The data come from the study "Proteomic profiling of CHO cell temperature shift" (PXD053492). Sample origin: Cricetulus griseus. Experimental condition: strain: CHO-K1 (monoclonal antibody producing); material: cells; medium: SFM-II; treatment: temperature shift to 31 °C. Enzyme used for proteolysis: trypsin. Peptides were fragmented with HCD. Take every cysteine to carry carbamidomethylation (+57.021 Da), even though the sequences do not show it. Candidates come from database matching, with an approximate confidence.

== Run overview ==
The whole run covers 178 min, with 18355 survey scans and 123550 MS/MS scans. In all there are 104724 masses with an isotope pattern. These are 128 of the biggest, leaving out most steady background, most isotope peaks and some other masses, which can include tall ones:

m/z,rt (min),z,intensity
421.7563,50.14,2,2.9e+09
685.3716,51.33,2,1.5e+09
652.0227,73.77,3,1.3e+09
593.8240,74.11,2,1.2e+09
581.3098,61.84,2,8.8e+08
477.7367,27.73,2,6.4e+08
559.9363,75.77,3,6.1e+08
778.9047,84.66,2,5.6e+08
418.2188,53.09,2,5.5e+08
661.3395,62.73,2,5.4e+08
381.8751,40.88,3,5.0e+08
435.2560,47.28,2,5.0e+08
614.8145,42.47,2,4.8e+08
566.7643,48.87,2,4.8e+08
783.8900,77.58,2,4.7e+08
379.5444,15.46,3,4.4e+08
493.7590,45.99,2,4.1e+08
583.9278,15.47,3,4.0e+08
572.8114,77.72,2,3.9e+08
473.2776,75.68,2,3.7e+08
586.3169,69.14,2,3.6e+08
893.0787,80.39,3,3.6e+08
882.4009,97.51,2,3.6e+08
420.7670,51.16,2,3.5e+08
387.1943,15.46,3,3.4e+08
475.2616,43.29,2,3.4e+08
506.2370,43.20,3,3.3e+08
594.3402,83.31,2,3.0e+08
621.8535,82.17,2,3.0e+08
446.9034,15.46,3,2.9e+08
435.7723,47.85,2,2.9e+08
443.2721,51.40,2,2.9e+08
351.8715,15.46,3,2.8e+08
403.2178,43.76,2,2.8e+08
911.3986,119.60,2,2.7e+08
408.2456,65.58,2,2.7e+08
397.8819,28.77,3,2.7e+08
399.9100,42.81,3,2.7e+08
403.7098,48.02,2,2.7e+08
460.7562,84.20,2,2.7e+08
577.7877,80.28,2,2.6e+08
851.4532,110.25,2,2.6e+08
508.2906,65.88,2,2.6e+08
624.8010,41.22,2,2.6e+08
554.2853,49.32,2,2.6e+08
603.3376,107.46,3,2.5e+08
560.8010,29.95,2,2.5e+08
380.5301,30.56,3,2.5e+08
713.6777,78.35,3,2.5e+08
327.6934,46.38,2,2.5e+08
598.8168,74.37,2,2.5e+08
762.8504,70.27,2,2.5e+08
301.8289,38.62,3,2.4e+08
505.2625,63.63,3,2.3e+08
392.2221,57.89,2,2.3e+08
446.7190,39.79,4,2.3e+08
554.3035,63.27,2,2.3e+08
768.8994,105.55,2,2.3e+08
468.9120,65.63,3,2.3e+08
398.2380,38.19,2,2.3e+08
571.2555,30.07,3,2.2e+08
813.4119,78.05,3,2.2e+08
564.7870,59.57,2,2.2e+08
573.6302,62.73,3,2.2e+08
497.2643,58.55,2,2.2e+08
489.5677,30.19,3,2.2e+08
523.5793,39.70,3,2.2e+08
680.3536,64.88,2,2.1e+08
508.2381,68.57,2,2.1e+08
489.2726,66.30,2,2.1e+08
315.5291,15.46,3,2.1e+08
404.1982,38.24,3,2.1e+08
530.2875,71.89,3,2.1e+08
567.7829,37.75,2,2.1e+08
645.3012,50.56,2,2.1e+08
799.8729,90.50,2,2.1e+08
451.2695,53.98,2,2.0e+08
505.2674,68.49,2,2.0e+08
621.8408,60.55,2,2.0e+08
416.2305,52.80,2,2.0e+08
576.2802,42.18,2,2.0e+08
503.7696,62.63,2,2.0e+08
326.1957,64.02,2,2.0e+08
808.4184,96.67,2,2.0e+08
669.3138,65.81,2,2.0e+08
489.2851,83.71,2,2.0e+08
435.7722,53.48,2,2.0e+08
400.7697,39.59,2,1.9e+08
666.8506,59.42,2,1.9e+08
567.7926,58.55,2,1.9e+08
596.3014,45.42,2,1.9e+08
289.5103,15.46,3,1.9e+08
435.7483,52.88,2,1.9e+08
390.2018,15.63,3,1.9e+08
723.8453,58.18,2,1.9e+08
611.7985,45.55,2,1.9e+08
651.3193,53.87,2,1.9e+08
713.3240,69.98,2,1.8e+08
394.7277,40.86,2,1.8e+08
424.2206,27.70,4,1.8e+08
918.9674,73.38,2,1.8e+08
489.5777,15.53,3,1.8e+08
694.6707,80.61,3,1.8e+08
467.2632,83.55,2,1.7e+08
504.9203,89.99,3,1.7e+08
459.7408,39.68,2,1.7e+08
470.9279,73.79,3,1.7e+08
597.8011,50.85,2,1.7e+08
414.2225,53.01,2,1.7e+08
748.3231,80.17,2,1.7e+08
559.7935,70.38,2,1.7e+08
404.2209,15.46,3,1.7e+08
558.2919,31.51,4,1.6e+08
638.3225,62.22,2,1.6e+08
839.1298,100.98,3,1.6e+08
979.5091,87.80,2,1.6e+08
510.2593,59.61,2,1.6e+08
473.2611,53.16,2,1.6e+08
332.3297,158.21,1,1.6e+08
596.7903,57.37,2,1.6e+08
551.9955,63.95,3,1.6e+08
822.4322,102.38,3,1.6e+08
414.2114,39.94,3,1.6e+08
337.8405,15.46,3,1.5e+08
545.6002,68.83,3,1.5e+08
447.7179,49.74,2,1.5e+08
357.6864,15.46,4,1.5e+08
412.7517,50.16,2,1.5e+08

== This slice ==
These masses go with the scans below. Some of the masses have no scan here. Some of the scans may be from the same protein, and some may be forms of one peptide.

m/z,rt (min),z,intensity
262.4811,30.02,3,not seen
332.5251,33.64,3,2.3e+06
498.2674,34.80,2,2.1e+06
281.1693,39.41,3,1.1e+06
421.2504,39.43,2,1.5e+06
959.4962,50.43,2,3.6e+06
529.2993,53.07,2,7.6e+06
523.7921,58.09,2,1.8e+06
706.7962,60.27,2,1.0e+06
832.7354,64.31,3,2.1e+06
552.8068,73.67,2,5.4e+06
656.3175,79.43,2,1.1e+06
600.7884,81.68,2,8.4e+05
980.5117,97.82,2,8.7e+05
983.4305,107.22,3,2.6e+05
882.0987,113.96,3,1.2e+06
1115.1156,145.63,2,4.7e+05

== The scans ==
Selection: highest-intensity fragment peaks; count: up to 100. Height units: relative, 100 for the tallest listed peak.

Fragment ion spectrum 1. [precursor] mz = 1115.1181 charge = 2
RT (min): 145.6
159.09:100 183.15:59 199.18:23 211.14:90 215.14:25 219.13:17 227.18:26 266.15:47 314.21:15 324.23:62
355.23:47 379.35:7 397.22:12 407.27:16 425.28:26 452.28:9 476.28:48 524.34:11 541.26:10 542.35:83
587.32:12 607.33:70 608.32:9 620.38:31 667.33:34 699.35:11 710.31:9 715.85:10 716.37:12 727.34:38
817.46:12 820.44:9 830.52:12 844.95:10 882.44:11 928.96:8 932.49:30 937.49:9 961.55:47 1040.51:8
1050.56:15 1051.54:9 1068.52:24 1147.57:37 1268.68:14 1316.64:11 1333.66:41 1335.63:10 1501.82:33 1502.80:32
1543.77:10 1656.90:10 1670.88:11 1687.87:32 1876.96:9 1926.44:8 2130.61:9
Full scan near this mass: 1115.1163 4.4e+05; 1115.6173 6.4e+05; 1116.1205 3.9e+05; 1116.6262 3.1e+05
Top candidate: LLQPPAPIMPLDTNWPLLTV
Assignment confidence: 0.90
Protein: Coatomer subunit alpha (Copa, G3H7Y0)
Assigned peaks:
* 219.13 = y2+
* 542.35 = y5+
* 1268.68 = y11+
* 227.18 = b2+
* 355.23 = b3+
* 452.28 = b4+
* 620.38 = b6+
* 830.52 = b8+
* 961.55 = b9+
* 1501.82 = b14+
* 1687.87 = b15+
* 314.21 = y3-H2O+
* 524.34 = y5-H2O+
* 1670.88 = b15-NH3+
* 199.18 = a2+
* 266.15 = internal PPA
* 324.23 = internal PLL
* 397.22 = internal WPL
* 425.28 = internal PLLT
* 476.28 = internal PPAPI
* 541.26 = internal PLDTN
* 607.33 = internal PPAPIM
* 727.34 = internal PLDTNW
* 159.09 = immonium W

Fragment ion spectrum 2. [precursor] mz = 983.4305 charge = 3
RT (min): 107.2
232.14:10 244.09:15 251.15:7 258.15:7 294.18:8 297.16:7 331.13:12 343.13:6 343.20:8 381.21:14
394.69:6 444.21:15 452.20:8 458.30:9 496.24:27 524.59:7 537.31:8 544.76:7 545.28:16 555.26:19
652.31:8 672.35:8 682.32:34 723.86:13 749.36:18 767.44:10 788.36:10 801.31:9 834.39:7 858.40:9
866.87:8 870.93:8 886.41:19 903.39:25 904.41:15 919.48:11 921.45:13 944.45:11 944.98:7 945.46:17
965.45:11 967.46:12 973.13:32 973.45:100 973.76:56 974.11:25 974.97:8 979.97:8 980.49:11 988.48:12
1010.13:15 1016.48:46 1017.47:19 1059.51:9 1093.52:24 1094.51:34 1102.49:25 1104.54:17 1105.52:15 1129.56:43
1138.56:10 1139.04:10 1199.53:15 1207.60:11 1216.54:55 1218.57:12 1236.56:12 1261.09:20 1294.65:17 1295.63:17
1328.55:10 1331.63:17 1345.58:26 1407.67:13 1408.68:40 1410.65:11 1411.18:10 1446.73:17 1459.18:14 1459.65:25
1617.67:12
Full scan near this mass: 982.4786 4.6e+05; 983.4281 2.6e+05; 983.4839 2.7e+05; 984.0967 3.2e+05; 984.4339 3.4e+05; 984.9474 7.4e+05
Top candidate: KADMVNEDLLSDGTNENESGFWDSFK
Assignment confidence: 0.99
Protein: UDP-glucose:glycoprotein glucosyltransferase 1 (Uggt1, A0A9J7EYJ7)
Assigned peaks:
* 294.18 = y2+
* 381.21 = y3+
* 496.24 = y4+
* 682.32 = y5+
* 886.41 = y7+
* 973.45 = y8+
* 1102.49 = y9+
* 1216.54 = y10+
* 1345.58 = y11+
* 1617.67 = y14+
* 866.87 = y15++
* 545.28 = b5+
* 788.36 = b7+
* 394.69 = b7++
* 903.39 = b8+
* 452.20 = b8++
* 1016.48 = b9+
* 1129.56 = b10+
* 1331.63 = b12+
* 1328.55 = y11-NH3+
* 297.16 = b3-H2O+
* 988.48 = a9+
* 331.13 = internal NES

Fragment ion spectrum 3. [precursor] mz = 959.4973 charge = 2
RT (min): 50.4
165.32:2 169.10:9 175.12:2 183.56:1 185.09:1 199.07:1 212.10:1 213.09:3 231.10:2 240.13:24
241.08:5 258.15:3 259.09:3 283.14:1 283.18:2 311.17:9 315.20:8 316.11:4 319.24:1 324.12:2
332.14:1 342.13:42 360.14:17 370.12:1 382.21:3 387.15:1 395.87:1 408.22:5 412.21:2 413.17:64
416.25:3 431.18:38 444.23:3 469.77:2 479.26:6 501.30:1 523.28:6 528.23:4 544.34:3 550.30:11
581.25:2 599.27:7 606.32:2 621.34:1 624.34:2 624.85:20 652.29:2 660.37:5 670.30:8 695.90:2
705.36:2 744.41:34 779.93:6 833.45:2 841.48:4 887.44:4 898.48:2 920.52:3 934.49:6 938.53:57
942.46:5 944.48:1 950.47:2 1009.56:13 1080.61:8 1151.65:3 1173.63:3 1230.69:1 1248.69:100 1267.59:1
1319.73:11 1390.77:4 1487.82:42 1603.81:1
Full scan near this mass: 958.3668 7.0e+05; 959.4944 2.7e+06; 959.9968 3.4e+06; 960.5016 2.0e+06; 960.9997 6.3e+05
Top candidate: (ac)-SETAPAAPAAAPPAEKTPAK
Assignment confidence: 0.99
Protein: H1.2 linker histone, cluster member (LOC100752904, G3HDU1)
Assigned peaks:
* 315.20 = y3+
* 416.25 = y4+
* 544.34 = y5+
* 744.41 = y7+
* 841.48 = y8+
* 938.53 = y9+
* 1009.56 = y10+
* 1080.61 = y11+
* 1151.65 = y12+
* 1248.69 = y13+
* 624.85 = y13++
* 1319.73 = y14+
* 660.37 = y14++
* 1390.77 = y15+
* 695.90 = y15++
* 1487.82 = y16+
* 779.93 = y17++
* 259.09 = b2+
* 360.14 = b3+
* 431.18 = b4+
* 528.23 = b5+
* 599.27 = b6+
* 670.30 = b7+
* 1603.81 = b17+
* 920.52 = y9-H2O+
* 1230.69 = y13-H2O+
* 241.08 = b2-H2O+
* 342.13 = b3-H2O+
* 413.17 = b4-H2O+
* 581.25 = b6-H2O+
* 652.29 = b7-H2O+
* 231.10 = a2+
* 332.14 = a3+
* 169.10 = internal AP
* 240.13 = internal APA
* 258.15 = internal EK
* 311.17 = internal APAA
* 408.22 = internal PAAPA
* 479.26 = internal PAAPAA
* 523.28 = internal PPAEK
* 624.34 = internal PPAEKT

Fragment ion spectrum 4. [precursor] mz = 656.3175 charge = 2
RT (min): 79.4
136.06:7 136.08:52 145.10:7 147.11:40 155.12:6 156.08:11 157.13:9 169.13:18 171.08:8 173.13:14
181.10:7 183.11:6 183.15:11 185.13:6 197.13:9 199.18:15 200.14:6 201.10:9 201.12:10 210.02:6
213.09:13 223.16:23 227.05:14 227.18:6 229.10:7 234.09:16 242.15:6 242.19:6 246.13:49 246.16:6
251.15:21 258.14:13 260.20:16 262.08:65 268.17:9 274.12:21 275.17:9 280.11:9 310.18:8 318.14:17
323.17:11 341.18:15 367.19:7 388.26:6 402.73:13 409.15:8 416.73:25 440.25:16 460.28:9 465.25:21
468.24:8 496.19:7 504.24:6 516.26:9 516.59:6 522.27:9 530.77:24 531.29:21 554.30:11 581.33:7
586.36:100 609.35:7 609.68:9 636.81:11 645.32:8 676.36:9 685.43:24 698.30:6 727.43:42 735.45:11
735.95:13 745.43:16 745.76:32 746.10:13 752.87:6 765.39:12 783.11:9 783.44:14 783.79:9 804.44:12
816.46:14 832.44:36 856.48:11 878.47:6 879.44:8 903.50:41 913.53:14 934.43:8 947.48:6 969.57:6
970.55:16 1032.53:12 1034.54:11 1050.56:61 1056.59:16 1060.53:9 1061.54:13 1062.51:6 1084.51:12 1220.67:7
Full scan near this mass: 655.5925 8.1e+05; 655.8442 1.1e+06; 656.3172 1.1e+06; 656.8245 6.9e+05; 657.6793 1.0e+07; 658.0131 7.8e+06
Top candidate: TCFSMVPTLQK
Assignment confidence: 0.90
Protein: Isochorismatase domain-containing protein 2A isoform X2 (LOC100767490, A0A9J7K9I8)
Assigned peaks:
* 147.11 = y1+
* 275.17 = y2+
* 388.26 = y3+
* 586.36 = y5+
* 685.43 = y6+
* 816.46 = y7+
* 903.50 = y8+
* 1050.56 = y9+
* 262.08 = b2+
* 409.15 = b3+
* 496.19 = b4+
* 258.14 = y2-NH3+
* 234.09 = a2+
* 440.25 = internal PTLQ

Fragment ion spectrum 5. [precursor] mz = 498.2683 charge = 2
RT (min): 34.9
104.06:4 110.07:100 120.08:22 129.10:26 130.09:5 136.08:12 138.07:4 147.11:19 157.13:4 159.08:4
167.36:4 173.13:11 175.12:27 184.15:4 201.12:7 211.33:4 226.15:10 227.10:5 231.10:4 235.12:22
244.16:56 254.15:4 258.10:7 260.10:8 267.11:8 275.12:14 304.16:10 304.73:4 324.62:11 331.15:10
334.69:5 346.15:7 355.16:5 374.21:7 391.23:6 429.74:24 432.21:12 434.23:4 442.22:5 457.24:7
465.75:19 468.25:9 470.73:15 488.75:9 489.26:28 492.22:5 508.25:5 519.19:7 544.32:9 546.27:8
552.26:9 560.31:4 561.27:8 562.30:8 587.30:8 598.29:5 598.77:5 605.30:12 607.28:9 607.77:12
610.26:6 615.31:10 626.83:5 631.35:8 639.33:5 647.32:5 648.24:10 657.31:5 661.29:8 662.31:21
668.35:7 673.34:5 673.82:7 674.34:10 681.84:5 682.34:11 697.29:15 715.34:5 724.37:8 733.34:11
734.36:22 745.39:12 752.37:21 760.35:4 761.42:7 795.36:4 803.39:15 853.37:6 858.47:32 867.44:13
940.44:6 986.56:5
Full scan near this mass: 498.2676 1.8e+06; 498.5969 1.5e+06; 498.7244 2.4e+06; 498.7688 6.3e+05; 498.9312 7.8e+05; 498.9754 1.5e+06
Top candidate: HPEQIFPK
Assignment confidence: 0.99
Protein: Small ribosomal subunit protein uS9m (Mrps9, G3H5N7)
Assigned peaks:
* 147.11 = y1+
* 244.16 = y2+
* 391.23 = y3+
* 761.42 = y6+
* 858.47 = y7+
* 429.74 = y7++
* 235.12 = b2+
* 492.22 = b4+
* 605.30 = b5+
* 752.37 = b6+
* 129.10 = y1-H2O+
* 130.09 = y1-NH3+
* 226.15 = y2-H2O+
* 346.15 = b3-H2O+
* 734.36 = b6-H2O+
* 489.26 = precursor-H2O++
* 355.16 = internal PEQ
* 468.25 = internal PEQI
* 615.31 = internal PEQIF
* 110.07 = immonium H
* 120.08 = immonium F
Apparently also in the isolation window: HHEDEIQYHEQEIER (4+, m/z 498.72): y1+ 175.12, b2+ 275.12, y2+ 304.16, b4+ 519.19, b5+ 648.24, y5+ 674.34, y7+ 940.44

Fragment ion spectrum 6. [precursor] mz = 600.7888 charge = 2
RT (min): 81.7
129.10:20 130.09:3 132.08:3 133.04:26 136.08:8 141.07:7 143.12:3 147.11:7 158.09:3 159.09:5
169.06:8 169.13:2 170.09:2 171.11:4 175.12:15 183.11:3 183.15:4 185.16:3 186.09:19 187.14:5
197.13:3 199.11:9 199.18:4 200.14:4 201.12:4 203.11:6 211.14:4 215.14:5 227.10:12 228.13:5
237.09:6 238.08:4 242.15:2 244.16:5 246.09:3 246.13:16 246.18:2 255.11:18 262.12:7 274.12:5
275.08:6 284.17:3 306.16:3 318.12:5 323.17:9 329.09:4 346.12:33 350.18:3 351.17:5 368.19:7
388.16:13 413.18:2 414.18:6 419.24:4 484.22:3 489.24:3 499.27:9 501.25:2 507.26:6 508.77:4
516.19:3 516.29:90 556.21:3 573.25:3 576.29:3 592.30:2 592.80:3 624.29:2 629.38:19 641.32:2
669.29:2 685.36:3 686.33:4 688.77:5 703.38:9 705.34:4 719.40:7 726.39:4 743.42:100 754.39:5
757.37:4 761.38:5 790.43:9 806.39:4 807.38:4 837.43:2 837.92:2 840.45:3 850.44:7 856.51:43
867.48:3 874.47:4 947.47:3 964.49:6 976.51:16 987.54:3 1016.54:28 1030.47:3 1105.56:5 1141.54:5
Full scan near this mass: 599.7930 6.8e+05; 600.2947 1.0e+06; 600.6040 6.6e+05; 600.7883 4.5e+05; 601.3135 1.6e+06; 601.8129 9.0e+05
Top candidate: SGSKFPVFNMS
Assignment confidence: 0.65
Protein: Coatomer subunit alpha (Copa, G3H7Y0), if the peptide is right
Assigned peaks:
* 237.09 = y2+
* 507.26 = b5+
* 703.38 = b7+
* 850.44 = b8+
* 964.49 = b9+
* 489.24 = b5-H2O+
* 685.36 = b7-H2O+
* 947.47 = b9-NH3+

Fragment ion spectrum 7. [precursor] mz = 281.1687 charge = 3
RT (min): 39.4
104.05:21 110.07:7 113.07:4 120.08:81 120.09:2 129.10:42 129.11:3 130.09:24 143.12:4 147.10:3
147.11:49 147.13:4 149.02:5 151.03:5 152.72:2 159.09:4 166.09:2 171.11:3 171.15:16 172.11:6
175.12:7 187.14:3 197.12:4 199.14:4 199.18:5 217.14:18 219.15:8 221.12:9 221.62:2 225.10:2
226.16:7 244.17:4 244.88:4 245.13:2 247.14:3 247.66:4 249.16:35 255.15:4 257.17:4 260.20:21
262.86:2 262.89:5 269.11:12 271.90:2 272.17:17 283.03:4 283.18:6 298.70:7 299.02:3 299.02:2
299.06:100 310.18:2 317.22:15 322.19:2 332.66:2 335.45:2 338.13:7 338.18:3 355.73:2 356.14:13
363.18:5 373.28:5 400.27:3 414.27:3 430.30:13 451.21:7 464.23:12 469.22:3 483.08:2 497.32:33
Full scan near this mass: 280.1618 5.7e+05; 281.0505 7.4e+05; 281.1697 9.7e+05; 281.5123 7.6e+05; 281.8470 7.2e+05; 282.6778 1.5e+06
Top candidate: MHSLLIK
Assignment confidence: 0.99
Protein: Coatomer subunit alpha (Copa, G3H7Y0)
Assigned peaks:
* 147.11 = y1+
* 260.20 = y2+
* 373.28 = y3+
* 187.14 = y3++
* 355.73 = y6++
* 269.11 = b2+
* 356.14 = b3+
* 469.22 = b4+
* 129.10 = y1-H2O+
* 130.09 = y1-NH3+
* 338.13 = b3-H2O+
* 451.21 = b4-H2O+
* 338.18 = internal HSL
* 104.05 = immonium M
* 110.07 = immonium H

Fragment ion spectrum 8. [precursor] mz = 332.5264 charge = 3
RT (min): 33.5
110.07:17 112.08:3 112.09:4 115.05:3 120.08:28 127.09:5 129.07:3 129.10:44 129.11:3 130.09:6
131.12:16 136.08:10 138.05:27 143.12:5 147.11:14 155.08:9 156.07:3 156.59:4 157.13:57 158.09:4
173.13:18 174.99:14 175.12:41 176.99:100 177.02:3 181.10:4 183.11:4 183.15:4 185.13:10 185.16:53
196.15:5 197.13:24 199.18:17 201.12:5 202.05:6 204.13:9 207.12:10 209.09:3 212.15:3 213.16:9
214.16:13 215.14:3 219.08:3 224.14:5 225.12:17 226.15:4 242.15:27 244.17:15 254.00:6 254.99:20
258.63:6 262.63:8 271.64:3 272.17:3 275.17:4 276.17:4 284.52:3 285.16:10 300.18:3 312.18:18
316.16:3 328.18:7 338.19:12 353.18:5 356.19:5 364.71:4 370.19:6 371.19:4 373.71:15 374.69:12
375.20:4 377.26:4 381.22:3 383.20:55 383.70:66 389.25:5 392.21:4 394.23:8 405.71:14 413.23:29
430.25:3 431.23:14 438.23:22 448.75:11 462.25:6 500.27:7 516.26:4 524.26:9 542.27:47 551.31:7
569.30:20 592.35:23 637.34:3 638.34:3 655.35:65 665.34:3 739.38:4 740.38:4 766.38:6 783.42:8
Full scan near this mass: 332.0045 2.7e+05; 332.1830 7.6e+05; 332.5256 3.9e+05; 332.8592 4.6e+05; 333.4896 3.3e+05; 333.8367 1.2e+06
Top candidate: VLQLETHR
Assignment confidence: 0.99
Protein: Small ribosomal subunit protein uS9m (Mrps9, G3H5N7)
Assigned peaks:
* 175.12 = y1+
* 312.18 = y2+
* 156.59 = y2++
* 413.23 = y3+
* 207.12 = y3++
* 542.27 = y4+
* 271.64 = y4++
* 655.35 = y5+
* 328.18 = y5++
* 392.21 = y6++
* 448.75 = y7++
* 213.16 = b2+
* 158.09 = y1-NH3+
* 524.26 = y4-H2O+
* 262.63 = y4-H2O++
* 637.34 = y5-H2O+
* 766.38 = y6-NH3+
* 383.20 = y6-H2O++
* 383.70 = y6-NH3++
* 185.16 = a2+
* 353.18 = internal QLE-H2O
* 371.19 = internal QLE
* 110.07 = immonium H
* 112.09 = immonium R-NH3
* 129.11 = immonium R

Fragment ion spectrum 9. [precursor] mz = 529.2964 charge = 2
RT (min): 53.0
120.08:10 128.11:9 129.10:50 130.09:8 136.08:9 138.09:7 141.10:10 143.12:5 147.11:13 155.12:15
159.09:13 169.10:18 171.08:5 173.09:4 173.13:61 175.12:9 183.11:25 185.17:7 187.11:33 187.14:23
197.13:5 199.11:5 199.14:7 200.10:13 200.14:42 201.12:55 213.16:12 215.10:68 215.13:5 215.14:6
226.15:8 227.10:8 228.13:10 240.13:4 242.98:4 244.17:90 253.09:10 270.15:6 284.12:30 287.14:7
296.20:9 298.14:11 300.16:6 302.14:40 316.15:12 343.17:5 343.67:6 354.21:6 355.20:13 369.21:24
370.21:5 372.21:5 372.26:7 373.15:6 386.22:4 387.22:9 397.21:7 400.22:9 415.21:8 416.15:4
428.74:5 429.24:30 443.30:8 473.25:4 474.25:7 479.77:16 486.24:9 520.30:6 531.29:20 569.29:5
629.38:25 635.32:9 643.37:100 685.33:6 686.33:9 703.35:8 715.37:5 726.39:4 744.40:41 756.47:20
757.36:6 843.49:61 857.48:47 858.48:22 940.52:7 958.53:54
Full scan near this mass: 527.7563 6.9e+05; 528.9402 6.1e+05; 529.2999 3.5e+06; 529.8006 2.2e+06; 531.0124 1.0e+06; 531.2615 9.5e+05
Top candidate: VDSLLSAQPK
Assignment confidence: 0.99
Protein: UDP-glucose:glycoprotein glucosyltransferase 1 (Uggt1, A0A9J7EYJ7)
Assigned peaks:
* 147.11 = y1+
* 244.17 = y2+
* 643.37 = y6+
* 756.47 = y7+
* 843.49 = y8+
* 958.53 = y9+
* 479.77 = y9++
* 215.10 = b2+
* 302.14 = b3+
* 129.10 = y1-H2O+
* 130.09 = y1-NH3+
* 226.15 = y2-H2O+
* 354.21 = y3-H2O+
* 355.20 = y3-NH3+
* 940.52 = y9-H2O+
* 284.12 = b3-H2O+
* 397.21 = b4-H2O+
* 187.11 = a2+
* 520.30 = precursor-H2O++
* 287.14 = internal SAQ
* 298.14 = internal DSL-H2O
* 316.15 = internal DSL
* 400.22 = internal LSAQ

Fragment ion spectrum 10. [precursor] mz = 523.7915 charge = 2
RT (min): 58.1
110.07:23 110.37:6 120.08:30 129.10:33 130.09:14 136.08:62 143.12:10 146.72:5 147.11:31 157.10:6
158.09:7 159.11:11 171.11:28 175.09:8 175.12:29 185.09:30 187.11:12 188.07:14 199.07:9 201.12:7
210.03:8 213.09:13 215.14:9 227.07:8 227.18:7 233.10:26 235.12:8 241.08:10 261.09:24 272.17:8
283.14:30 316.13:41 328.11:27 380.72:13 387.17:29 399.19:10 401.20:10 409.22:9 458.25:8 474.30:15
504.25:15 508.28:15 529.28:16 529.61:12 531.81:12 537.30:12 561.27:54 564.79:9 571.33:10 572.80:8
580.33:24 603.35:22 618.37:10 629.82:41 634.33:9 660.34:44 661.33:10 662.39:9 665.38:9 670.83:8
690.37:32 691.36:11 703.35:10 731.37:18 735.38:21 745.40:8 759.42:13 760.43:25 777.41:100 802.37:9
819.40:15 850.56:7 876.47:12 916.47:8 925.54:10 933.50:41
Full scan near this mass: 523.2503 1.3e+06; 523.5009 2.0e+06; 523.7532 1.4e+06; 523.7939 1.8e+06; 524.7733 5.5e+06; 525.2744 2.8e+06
Top candidate: LGVSSELVSR
Assignment confidence: 0.99
Protein: Protein mono-ADP-ribosyltransferase PARP12 (Parp12, A0A8C2LU62)
Assigned peaks:
* 175.12 = y1+
* 474.30 = y4+
* 603.35 = y5+
* 690.37 = y6+
* 777.41 = y7+
* 876.47 = y8+
* 933.50 = y9+
* 171.11 = b2+
* 158.09 = y1-NH3+
* 916.47 = y9-NH3+
* 458.25 = y9-H2O++
* 143.12 = a2+

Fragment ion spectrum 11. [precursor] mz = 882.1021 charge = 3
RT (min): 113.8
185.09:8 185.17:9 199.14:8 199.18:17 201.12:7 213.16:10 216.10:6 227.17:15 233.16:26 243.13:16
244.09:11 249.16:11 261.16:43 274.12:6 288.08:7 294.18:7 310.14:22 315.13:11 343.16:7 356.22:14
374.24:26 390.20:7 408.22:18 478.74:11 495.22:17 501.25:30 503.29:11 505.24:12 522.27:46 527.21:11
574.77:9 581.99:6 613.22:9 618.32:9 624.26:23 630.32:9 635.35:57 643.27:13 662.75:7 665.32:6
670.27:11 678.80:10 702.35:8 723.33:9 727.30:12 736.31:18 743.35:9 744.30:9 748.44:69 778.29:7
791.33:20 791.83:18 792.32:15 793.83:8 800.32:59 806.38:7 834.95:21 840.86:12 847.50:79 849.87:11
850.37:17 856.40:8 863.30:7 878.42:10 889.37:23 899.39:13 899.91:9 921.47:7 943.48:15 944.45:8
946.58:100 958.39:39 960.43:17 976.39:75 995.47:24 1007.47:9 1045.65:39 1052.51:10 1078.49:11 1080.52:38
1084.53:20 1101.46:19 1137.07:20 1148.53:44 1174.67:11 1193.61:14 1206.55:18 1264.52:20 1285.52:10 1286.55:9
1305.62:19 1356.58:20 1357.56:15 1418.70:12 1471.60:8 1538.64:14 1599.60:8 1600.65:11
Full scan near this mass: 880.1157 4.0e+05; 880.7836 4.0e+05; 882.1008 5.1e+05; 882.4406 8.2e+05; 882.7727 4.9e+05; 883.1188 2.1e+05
Top candidate: IYSHDGTDSPPDANEVVVILNNFK
Assignment confidence: 0.99
Protein: UDP-glucose:glycoprotein glucosyltransferase 1 (Uggt1, A0A9J7EYJ7)
Assigned peaks:
* 294.18 = y2+
* 408.22 = y3+
* 522.27 = y4+
* 635.35 = y5+
* 748.44 = y6+
* 847.50 = y7+
* 946.58 = y8+
* 1045.65 = y9+
* 1174.67 = y10+
* 834.95 = y15++
* 501.25 = b4+
* 889.37 = b8+
* 976.39 = b9+
* 1285.52 = b12+
* 643.27 = b12++
* 1356.58 = b13+
* 678.80 = b13++
* 800.32 = b15++
* 849.87 = b16++
* 899.39 = b17++
* 505.24 = y4-NH3+
* 618.32 = y5-NH3+
* 958.39 = b9-H2O+
* 727.30 = b14-NH3++
* 791.33 = b15-H2O++
* 791.83 = b15-NH3++
* 840.86 = b16-H2O++
* 249.16 = a2+
* 185.09 = internal SP
* 185.17 = internal VI-CO
* 199.14 = internal VV
* 199.18 = internal IL-CO
* 213.16 = internal VI
* 216.10 = internal NE-CO
* 227.17 = internal IL
* 244.09 = internal NE
* 310.14 = internal PPD
* 315.13 = internal ANE
* 343.16 = internal NEV
* 495.22 = internal PPDAN
* 527.21 = internal PDANE
* 624.26 = internal PPDANE
* 850.37 = b16++ isotope

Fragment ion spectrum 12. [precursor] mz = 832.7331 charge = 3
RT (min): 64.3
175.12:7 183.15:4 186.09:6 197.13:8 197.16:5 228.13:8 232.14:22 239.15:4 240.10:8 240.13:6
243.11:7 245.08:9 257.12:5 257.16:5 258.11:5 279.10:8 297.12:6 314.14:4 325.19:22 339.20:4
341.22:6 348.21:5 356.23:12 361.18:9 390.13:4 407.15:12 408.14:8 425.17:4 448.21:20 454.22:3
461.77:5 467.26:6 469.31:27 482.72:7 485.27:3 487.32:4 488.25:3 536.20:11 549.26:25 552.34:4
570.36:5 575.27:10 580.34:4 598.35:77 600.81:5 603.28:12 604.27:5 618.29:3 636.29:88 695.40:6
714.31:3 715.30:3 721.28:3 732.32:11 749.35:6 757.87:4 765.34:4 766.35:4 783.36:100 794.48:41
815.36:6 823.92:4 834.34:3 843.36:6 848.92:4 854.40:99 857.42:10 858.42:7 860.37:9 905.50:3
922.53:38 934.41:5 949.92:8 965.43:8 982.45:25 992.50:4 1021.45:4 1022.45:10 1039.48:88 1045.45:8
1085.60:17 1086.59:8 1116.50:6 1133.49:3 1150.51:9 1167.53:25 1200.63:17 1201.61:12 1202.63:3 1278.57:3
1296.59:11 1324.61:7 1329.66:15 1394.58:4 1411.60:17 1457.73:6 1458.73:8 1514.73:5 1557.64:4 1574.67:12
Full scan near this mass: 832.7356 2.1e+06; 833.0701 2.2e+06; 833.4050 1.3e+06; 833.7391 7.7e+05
Top candidate: KQVIEPVQYDEQGQAFSTSEGR
Assignment confidence: 0.99
Protein: Small ribosomal subunit protein uS9m (Mrps9, G3H5N7)
Assigned peaks:
* 175.12 = y1+
* 232.14 = y2+
* 361.18 = y3+
* 448.21 = y4+
* 549.26 = y5+
* 636.29 = y6+
* 783.36 = y7+
* 854.40 = y8+
* 982.45 = y9+
* 1039.48 = y10+
* 1167.53 = y11+
* 1296.59 = y12+
* 1411.60 = y13+
* 1574.67 = y14+
* 949.92 = y17++
* 257.16 = b2+
* 356.23 = b3+
* 469.31 = b4+
* 598.35 = b5+
* 695.40 = b6+
* 348.21 = b6++
* 794.48 = b7+
* 922.53 = b8+
* 461.77 = b8++
* 1085.60 = b9+
* 1200.63 = b10+
* 600.81 = b10++
* 1329.66 = b11+
* 1457.73 = b12+
* 1514.73 = b13+
* 757.87 = b13++
* 857.42 = b15++
* 618.29 = y6-H2O+
* 765.34 = y7-H2O+
* 965.43 = y9-NH3+
* 482.72 = y9-H2O++
* 1022.45 = y10-NH3+
* 1150.51 = y11-NH3+
* 575.27 = y11-H2O++
* 1278.57 = y12-H2O+
* 1394.58 = y13-NH3+
* 1557.64 = y14-NH3+
* 843.36 = y15-NH3++
* 239.15 = b2-H2O+
* 240.13 = b2-NH3+
* 339.20 = b3-NH3+
* 580.34 = b5-H2O+
* 905.50 = b8-NH3+
* 848.92 = b15-NH3++
* 570.36 = a5+
* 186.09 = internal QG
* 197.13 = internal PV
* 228.13 = internal QV
* 240.10 = internal EQ-H2O
* 245.08 = internal DE
* 257.12 = internal GQA
* 258.11 = internal EQ
* 279.10 = internal YD
* 314.14 = internal QGQ
* 325.19 = internal PVQ
* 341.22 = internal QVI
* 407.15 = internal QYD
* 488.25 = internal PVQY
* 536.20 = internal QYDE
* 603.28 = internal PVQYD
* 732.32 = internal PVQYDE
* 1458.73 = b12+ isotope

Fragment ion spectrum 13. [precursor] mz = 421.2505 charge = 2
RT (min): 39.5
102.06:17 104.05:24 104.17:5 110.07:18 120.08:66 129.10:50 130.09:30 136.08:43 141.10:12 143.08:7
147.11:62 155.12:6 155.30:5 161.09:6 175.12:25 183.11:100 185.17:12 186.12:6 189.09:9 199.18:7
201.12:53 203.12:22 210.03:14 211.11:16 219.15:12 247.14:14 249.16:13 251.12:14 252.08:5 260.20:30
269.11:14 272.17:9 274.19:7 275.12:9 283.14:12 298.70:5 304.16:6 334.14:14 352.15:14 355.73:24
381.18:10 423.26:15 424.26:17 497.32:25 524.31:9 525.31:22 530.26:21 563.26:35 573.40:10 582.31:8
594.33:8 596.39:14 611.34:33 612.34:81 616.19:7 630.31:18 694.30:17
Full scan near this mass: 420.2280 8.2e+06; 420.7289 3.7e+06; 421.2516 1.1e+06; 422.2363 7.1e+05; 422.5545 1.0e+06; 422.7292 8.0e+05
Same neutral mass as scan 7, in a different charge state and at about the same time. Recurring here: that scan's b2+, y1+, y2+ and y6++.
Top candidate: MHSLLIK
Assignment confidence: 0.80
Protein: Coatomer subunit alpha (Copa, G3H7Y0), if the peptide is right
Assigned peaks:
* 147.11 = y1+
* 260.20 = y2+
* 573.40 = y5+
* 355.73 = y6++
* 269.11 = b2+
* 582.31 = b5+
* 129.10 = y1-H2O+
* 130.09 = y1-NH3+
* 104.05 = immonium M
* 110.07 = immonium H

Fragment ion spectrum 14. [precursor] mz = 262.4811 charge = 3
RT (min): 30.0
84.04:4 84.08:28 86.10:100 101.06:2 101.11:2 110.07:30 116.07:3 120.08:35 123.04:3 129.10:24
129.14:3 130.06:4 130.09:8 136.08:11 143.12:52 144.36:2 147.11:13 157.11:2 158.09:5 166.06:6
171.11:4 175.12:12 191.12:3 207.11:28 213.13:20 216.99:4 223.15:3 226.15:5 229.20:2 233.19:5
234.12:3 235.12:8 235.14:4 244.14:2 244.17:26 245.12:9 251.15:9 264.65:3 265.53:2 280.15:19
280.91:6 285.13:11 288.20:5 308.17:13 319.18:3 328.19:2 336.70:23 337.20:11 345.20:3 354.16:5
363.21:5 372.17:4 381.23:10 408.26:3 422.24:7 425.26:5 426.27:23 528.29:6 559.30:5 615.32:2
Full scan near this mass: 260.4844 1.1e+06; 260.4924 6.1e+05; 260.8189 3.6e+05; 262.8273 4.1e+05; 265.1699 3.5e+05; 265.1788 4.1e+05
Top candidate: GLSFHPK
Assignment confidence: 0.99
Protein: Coatomer subunit alpha (Copa, G3H7Y0)
Assigned peaks:
* 147.11 = y1+
* 244.17 = y2+
* 381.23 = y3+
* 191.12 = y3++
* 528.29 = y4+
* 264.65 = y4++
* 615.32 = y5+
* 308.17 = y5++
* 171.11 = b2+
* 129.10 = y1-H2O+
* 130.09 = y1-NH3+
* 226.15 = y2-H2O+
* 363.21 = y3-H2O+
* 143.12 = a2+
* 235.12 = internal HP
* 285.13 = internal FH
* 354.16 = internal SFH-H2O
* 372.17 = internal SFH
* 84.08 = immonium K-NH3
* 86.10 = immonium L/I
* 101.11 = immonium K
* 110.07 = immonium H
* 120.08 = immonium F

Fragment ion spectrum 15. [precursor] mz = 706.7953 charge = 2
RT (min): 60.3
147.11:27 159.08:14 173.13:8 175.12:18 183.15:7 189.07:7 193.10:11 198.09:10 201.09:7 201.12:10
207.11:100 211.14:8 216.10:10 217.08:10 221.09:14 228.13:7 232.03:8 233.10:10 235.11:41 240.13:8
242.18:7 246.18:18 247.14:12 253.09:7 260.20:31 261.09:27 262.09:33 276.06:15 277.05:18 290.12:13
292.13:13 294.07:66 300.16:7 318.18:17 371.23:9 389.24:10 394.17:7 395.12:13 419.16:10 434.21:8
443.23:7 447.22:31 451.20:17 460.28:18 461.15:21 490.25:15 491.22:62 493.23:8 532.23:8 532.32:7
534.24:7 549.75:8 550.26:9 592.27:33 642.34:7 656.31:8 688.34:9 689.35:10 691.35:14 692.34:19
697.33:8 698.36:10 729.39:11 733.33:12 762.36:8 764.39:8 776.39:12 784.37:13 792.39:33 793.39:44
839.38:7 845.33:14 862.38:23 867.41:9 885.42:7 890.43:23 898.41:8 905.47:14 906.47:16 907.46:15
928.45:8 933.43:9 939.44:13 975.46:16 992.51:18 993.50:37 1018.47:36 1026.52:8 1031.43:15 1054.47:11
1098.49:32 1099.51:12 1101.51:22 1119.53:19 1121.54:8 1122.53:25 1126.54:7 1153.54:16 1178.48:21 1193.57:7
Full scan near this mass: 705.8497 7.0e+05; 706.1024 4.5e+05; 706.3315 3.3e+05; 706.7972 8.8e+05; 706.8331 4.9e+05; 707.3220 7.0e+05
Top candidate: SFFSVHGQQTCD
Assignment confidence: 0.99
Protein: UDP-glucose:glycoprotein glucosyltransferase 1 (Uggt1, A0A9J7EYJ7)
Assigned peaks:
* 294.07 = y2+
* 395.12 = y3+
* 845.33 = y7+
* 1031.43 = y9+
* 1178.48 = y10+
* 235.11 = b2+
* 762.36 = b7+
* 890.43 = b8+
* 1018.47 = b9+
* 1119.53 = b10+
* 276.06 = y2-H2O+
* 451.20 = b4-H2O+
* 550.26 = b5-H2O+
* 1101.51 = b10-H2O+
* 207.11 = a2+

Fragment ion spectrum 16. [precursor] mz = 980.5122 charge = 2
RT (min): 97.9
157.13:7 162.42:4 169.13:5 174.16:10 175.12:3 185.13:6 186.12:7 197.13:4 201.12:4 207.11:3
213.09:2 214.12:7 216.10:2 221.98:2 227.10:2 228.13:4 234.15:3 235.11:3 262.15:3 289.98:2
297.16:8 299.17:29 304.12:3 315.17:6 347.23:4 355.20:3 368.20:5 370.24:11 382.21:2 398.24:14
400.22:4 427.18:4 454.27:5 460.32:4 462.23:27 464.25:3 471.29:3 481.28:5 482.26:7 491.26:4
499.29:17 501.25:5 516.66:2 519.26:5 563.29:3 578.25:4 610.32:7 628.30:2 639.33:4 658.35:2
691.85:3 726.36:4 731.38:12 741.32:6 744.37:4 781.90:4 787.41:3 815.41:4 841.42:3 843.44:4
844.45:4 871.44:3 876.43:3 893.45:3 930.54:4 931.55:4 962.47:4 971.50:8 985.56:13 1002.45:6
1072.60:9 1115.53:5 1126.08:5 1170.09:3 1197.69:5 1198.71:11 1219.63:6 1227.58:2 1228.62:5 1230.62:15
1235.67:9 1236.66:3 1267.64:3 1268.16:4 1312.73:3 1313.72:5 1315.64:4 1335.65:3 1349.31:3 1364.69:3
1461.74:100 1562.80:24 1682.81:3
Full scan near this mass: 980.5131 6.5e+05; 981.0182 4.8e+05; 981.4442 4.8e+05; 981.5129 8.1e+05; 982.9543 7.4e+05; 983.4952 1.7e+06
Top candidate: ALNVTPEYSPEAEVLLSK
Assignment confidence: 0.99
Protein: Tetratricopeptide repeat protein 5 (H671_1g1992, A0A061ILF7)
Assigned peaks:
* 234.15 = y2+
* 347.23 = y3+
* 460.32 = y4+
* 985.56 = y9+
* 1072.60 = y10+
* 1235.67 = y11+
* 1364.69 = y12+
* 1461.74 = y13+
* 731.38 = y13++
* 1562.80 = y14+
* 781.90 = y14++
* 185.13 = b2+
* 299.17 = b3+
* 398.24 = b4+
* 499.29 = b5+
* 481.28 = b5-H2O+
* 482.26 = b5-NH3+
* 157.13 = a2+
* 370.24 = a4+
* 471.29 = a5+
* 971.50 = precursor-H2O++
* 186.12 = internal NV-CO
* 201.12 = internal VT
* 214.12 = internal NV
* 227.10 = internal PE
* 228.13 = internal LN
* 297.16 = internal NVT-H2O
* 315.17 = internal NVT
* 427.18 = internal PEAE
* 639.33 = internal PEAEVL

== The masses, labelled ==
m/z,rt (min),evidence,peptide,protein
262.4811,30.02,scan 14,GLSFHPK,Copa
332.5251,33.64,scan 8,VLQLETHR,Mrps9
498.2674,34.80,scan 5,HPEQIFPK,Mrps9
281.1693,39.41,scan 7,MHSLLIK,Copa
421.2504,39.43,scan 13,MHSLLIK (uncertain),"Copa, if the peptide is right"
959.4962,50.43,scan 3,(ac)-SETAPAAPAAAPPAEKTPAK,"H1.2 linker histone, cluster member (G3HDU1)"
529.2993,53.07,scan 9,VDSLLSAQPK,Uggt1
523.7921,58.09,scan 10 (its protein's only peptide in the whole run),LGVSSELVSR,Parp12 (rests on one peptide)
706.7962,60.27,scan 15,SFFSVHGQQTCD,Uggt1
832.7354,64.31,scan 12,KQVIEPVQYDEQGQAFSTSEGR,Mrps9
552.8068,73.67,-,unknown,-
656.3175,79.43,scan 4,TCFSMVPTLQK,Isochorismatase domain-containing protein 2A isoform X2 (A0A9J7K9I8)
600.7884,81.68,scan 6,SGSKFPVFNMS (uncertain),"Copa, if the peptide is right"
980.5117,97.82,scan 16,ALNVTPEYSPEAEVLLSK,Tetratricopeptide repeat protein 5 (A0A061ILF7)
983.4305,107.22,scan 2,KADMVNEDLLSDGTNENESGFWDSFK,Uggt1
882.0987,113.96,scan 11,IYSHDGTDSPPDANEVVVILNNFK,Uggt1
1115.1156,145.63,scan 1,LLQPPAPIMPLDTNWPLLTV,Copa

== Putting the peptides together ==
- Scans 1, 7 and 14: 3 peptides of Coatomer subunit alpha (Copa, G3H7Y0). These scans cover residues 14-20, 432-438 and 794-813 of its 1224 residues. Scans 6 and 13 may belong here too.
- Scans 2, 9, 11 and 15: 4 peptides of UDP-glucose:glycoprotein glucosyltransferase 1 (Uggt1, A0A9J7EYJ7). These scans cover residues 159-170, 960-969, 1188-1211 and 1222-1247 of its 1555 residues.
- Scans 5, 8 and 12: 3 peptides of Small ribosomal subunit protein uS9m (Mrps9, G3H5N7). These scans cover residues 127-134, 169-176 and 248-269 of its 390 residues.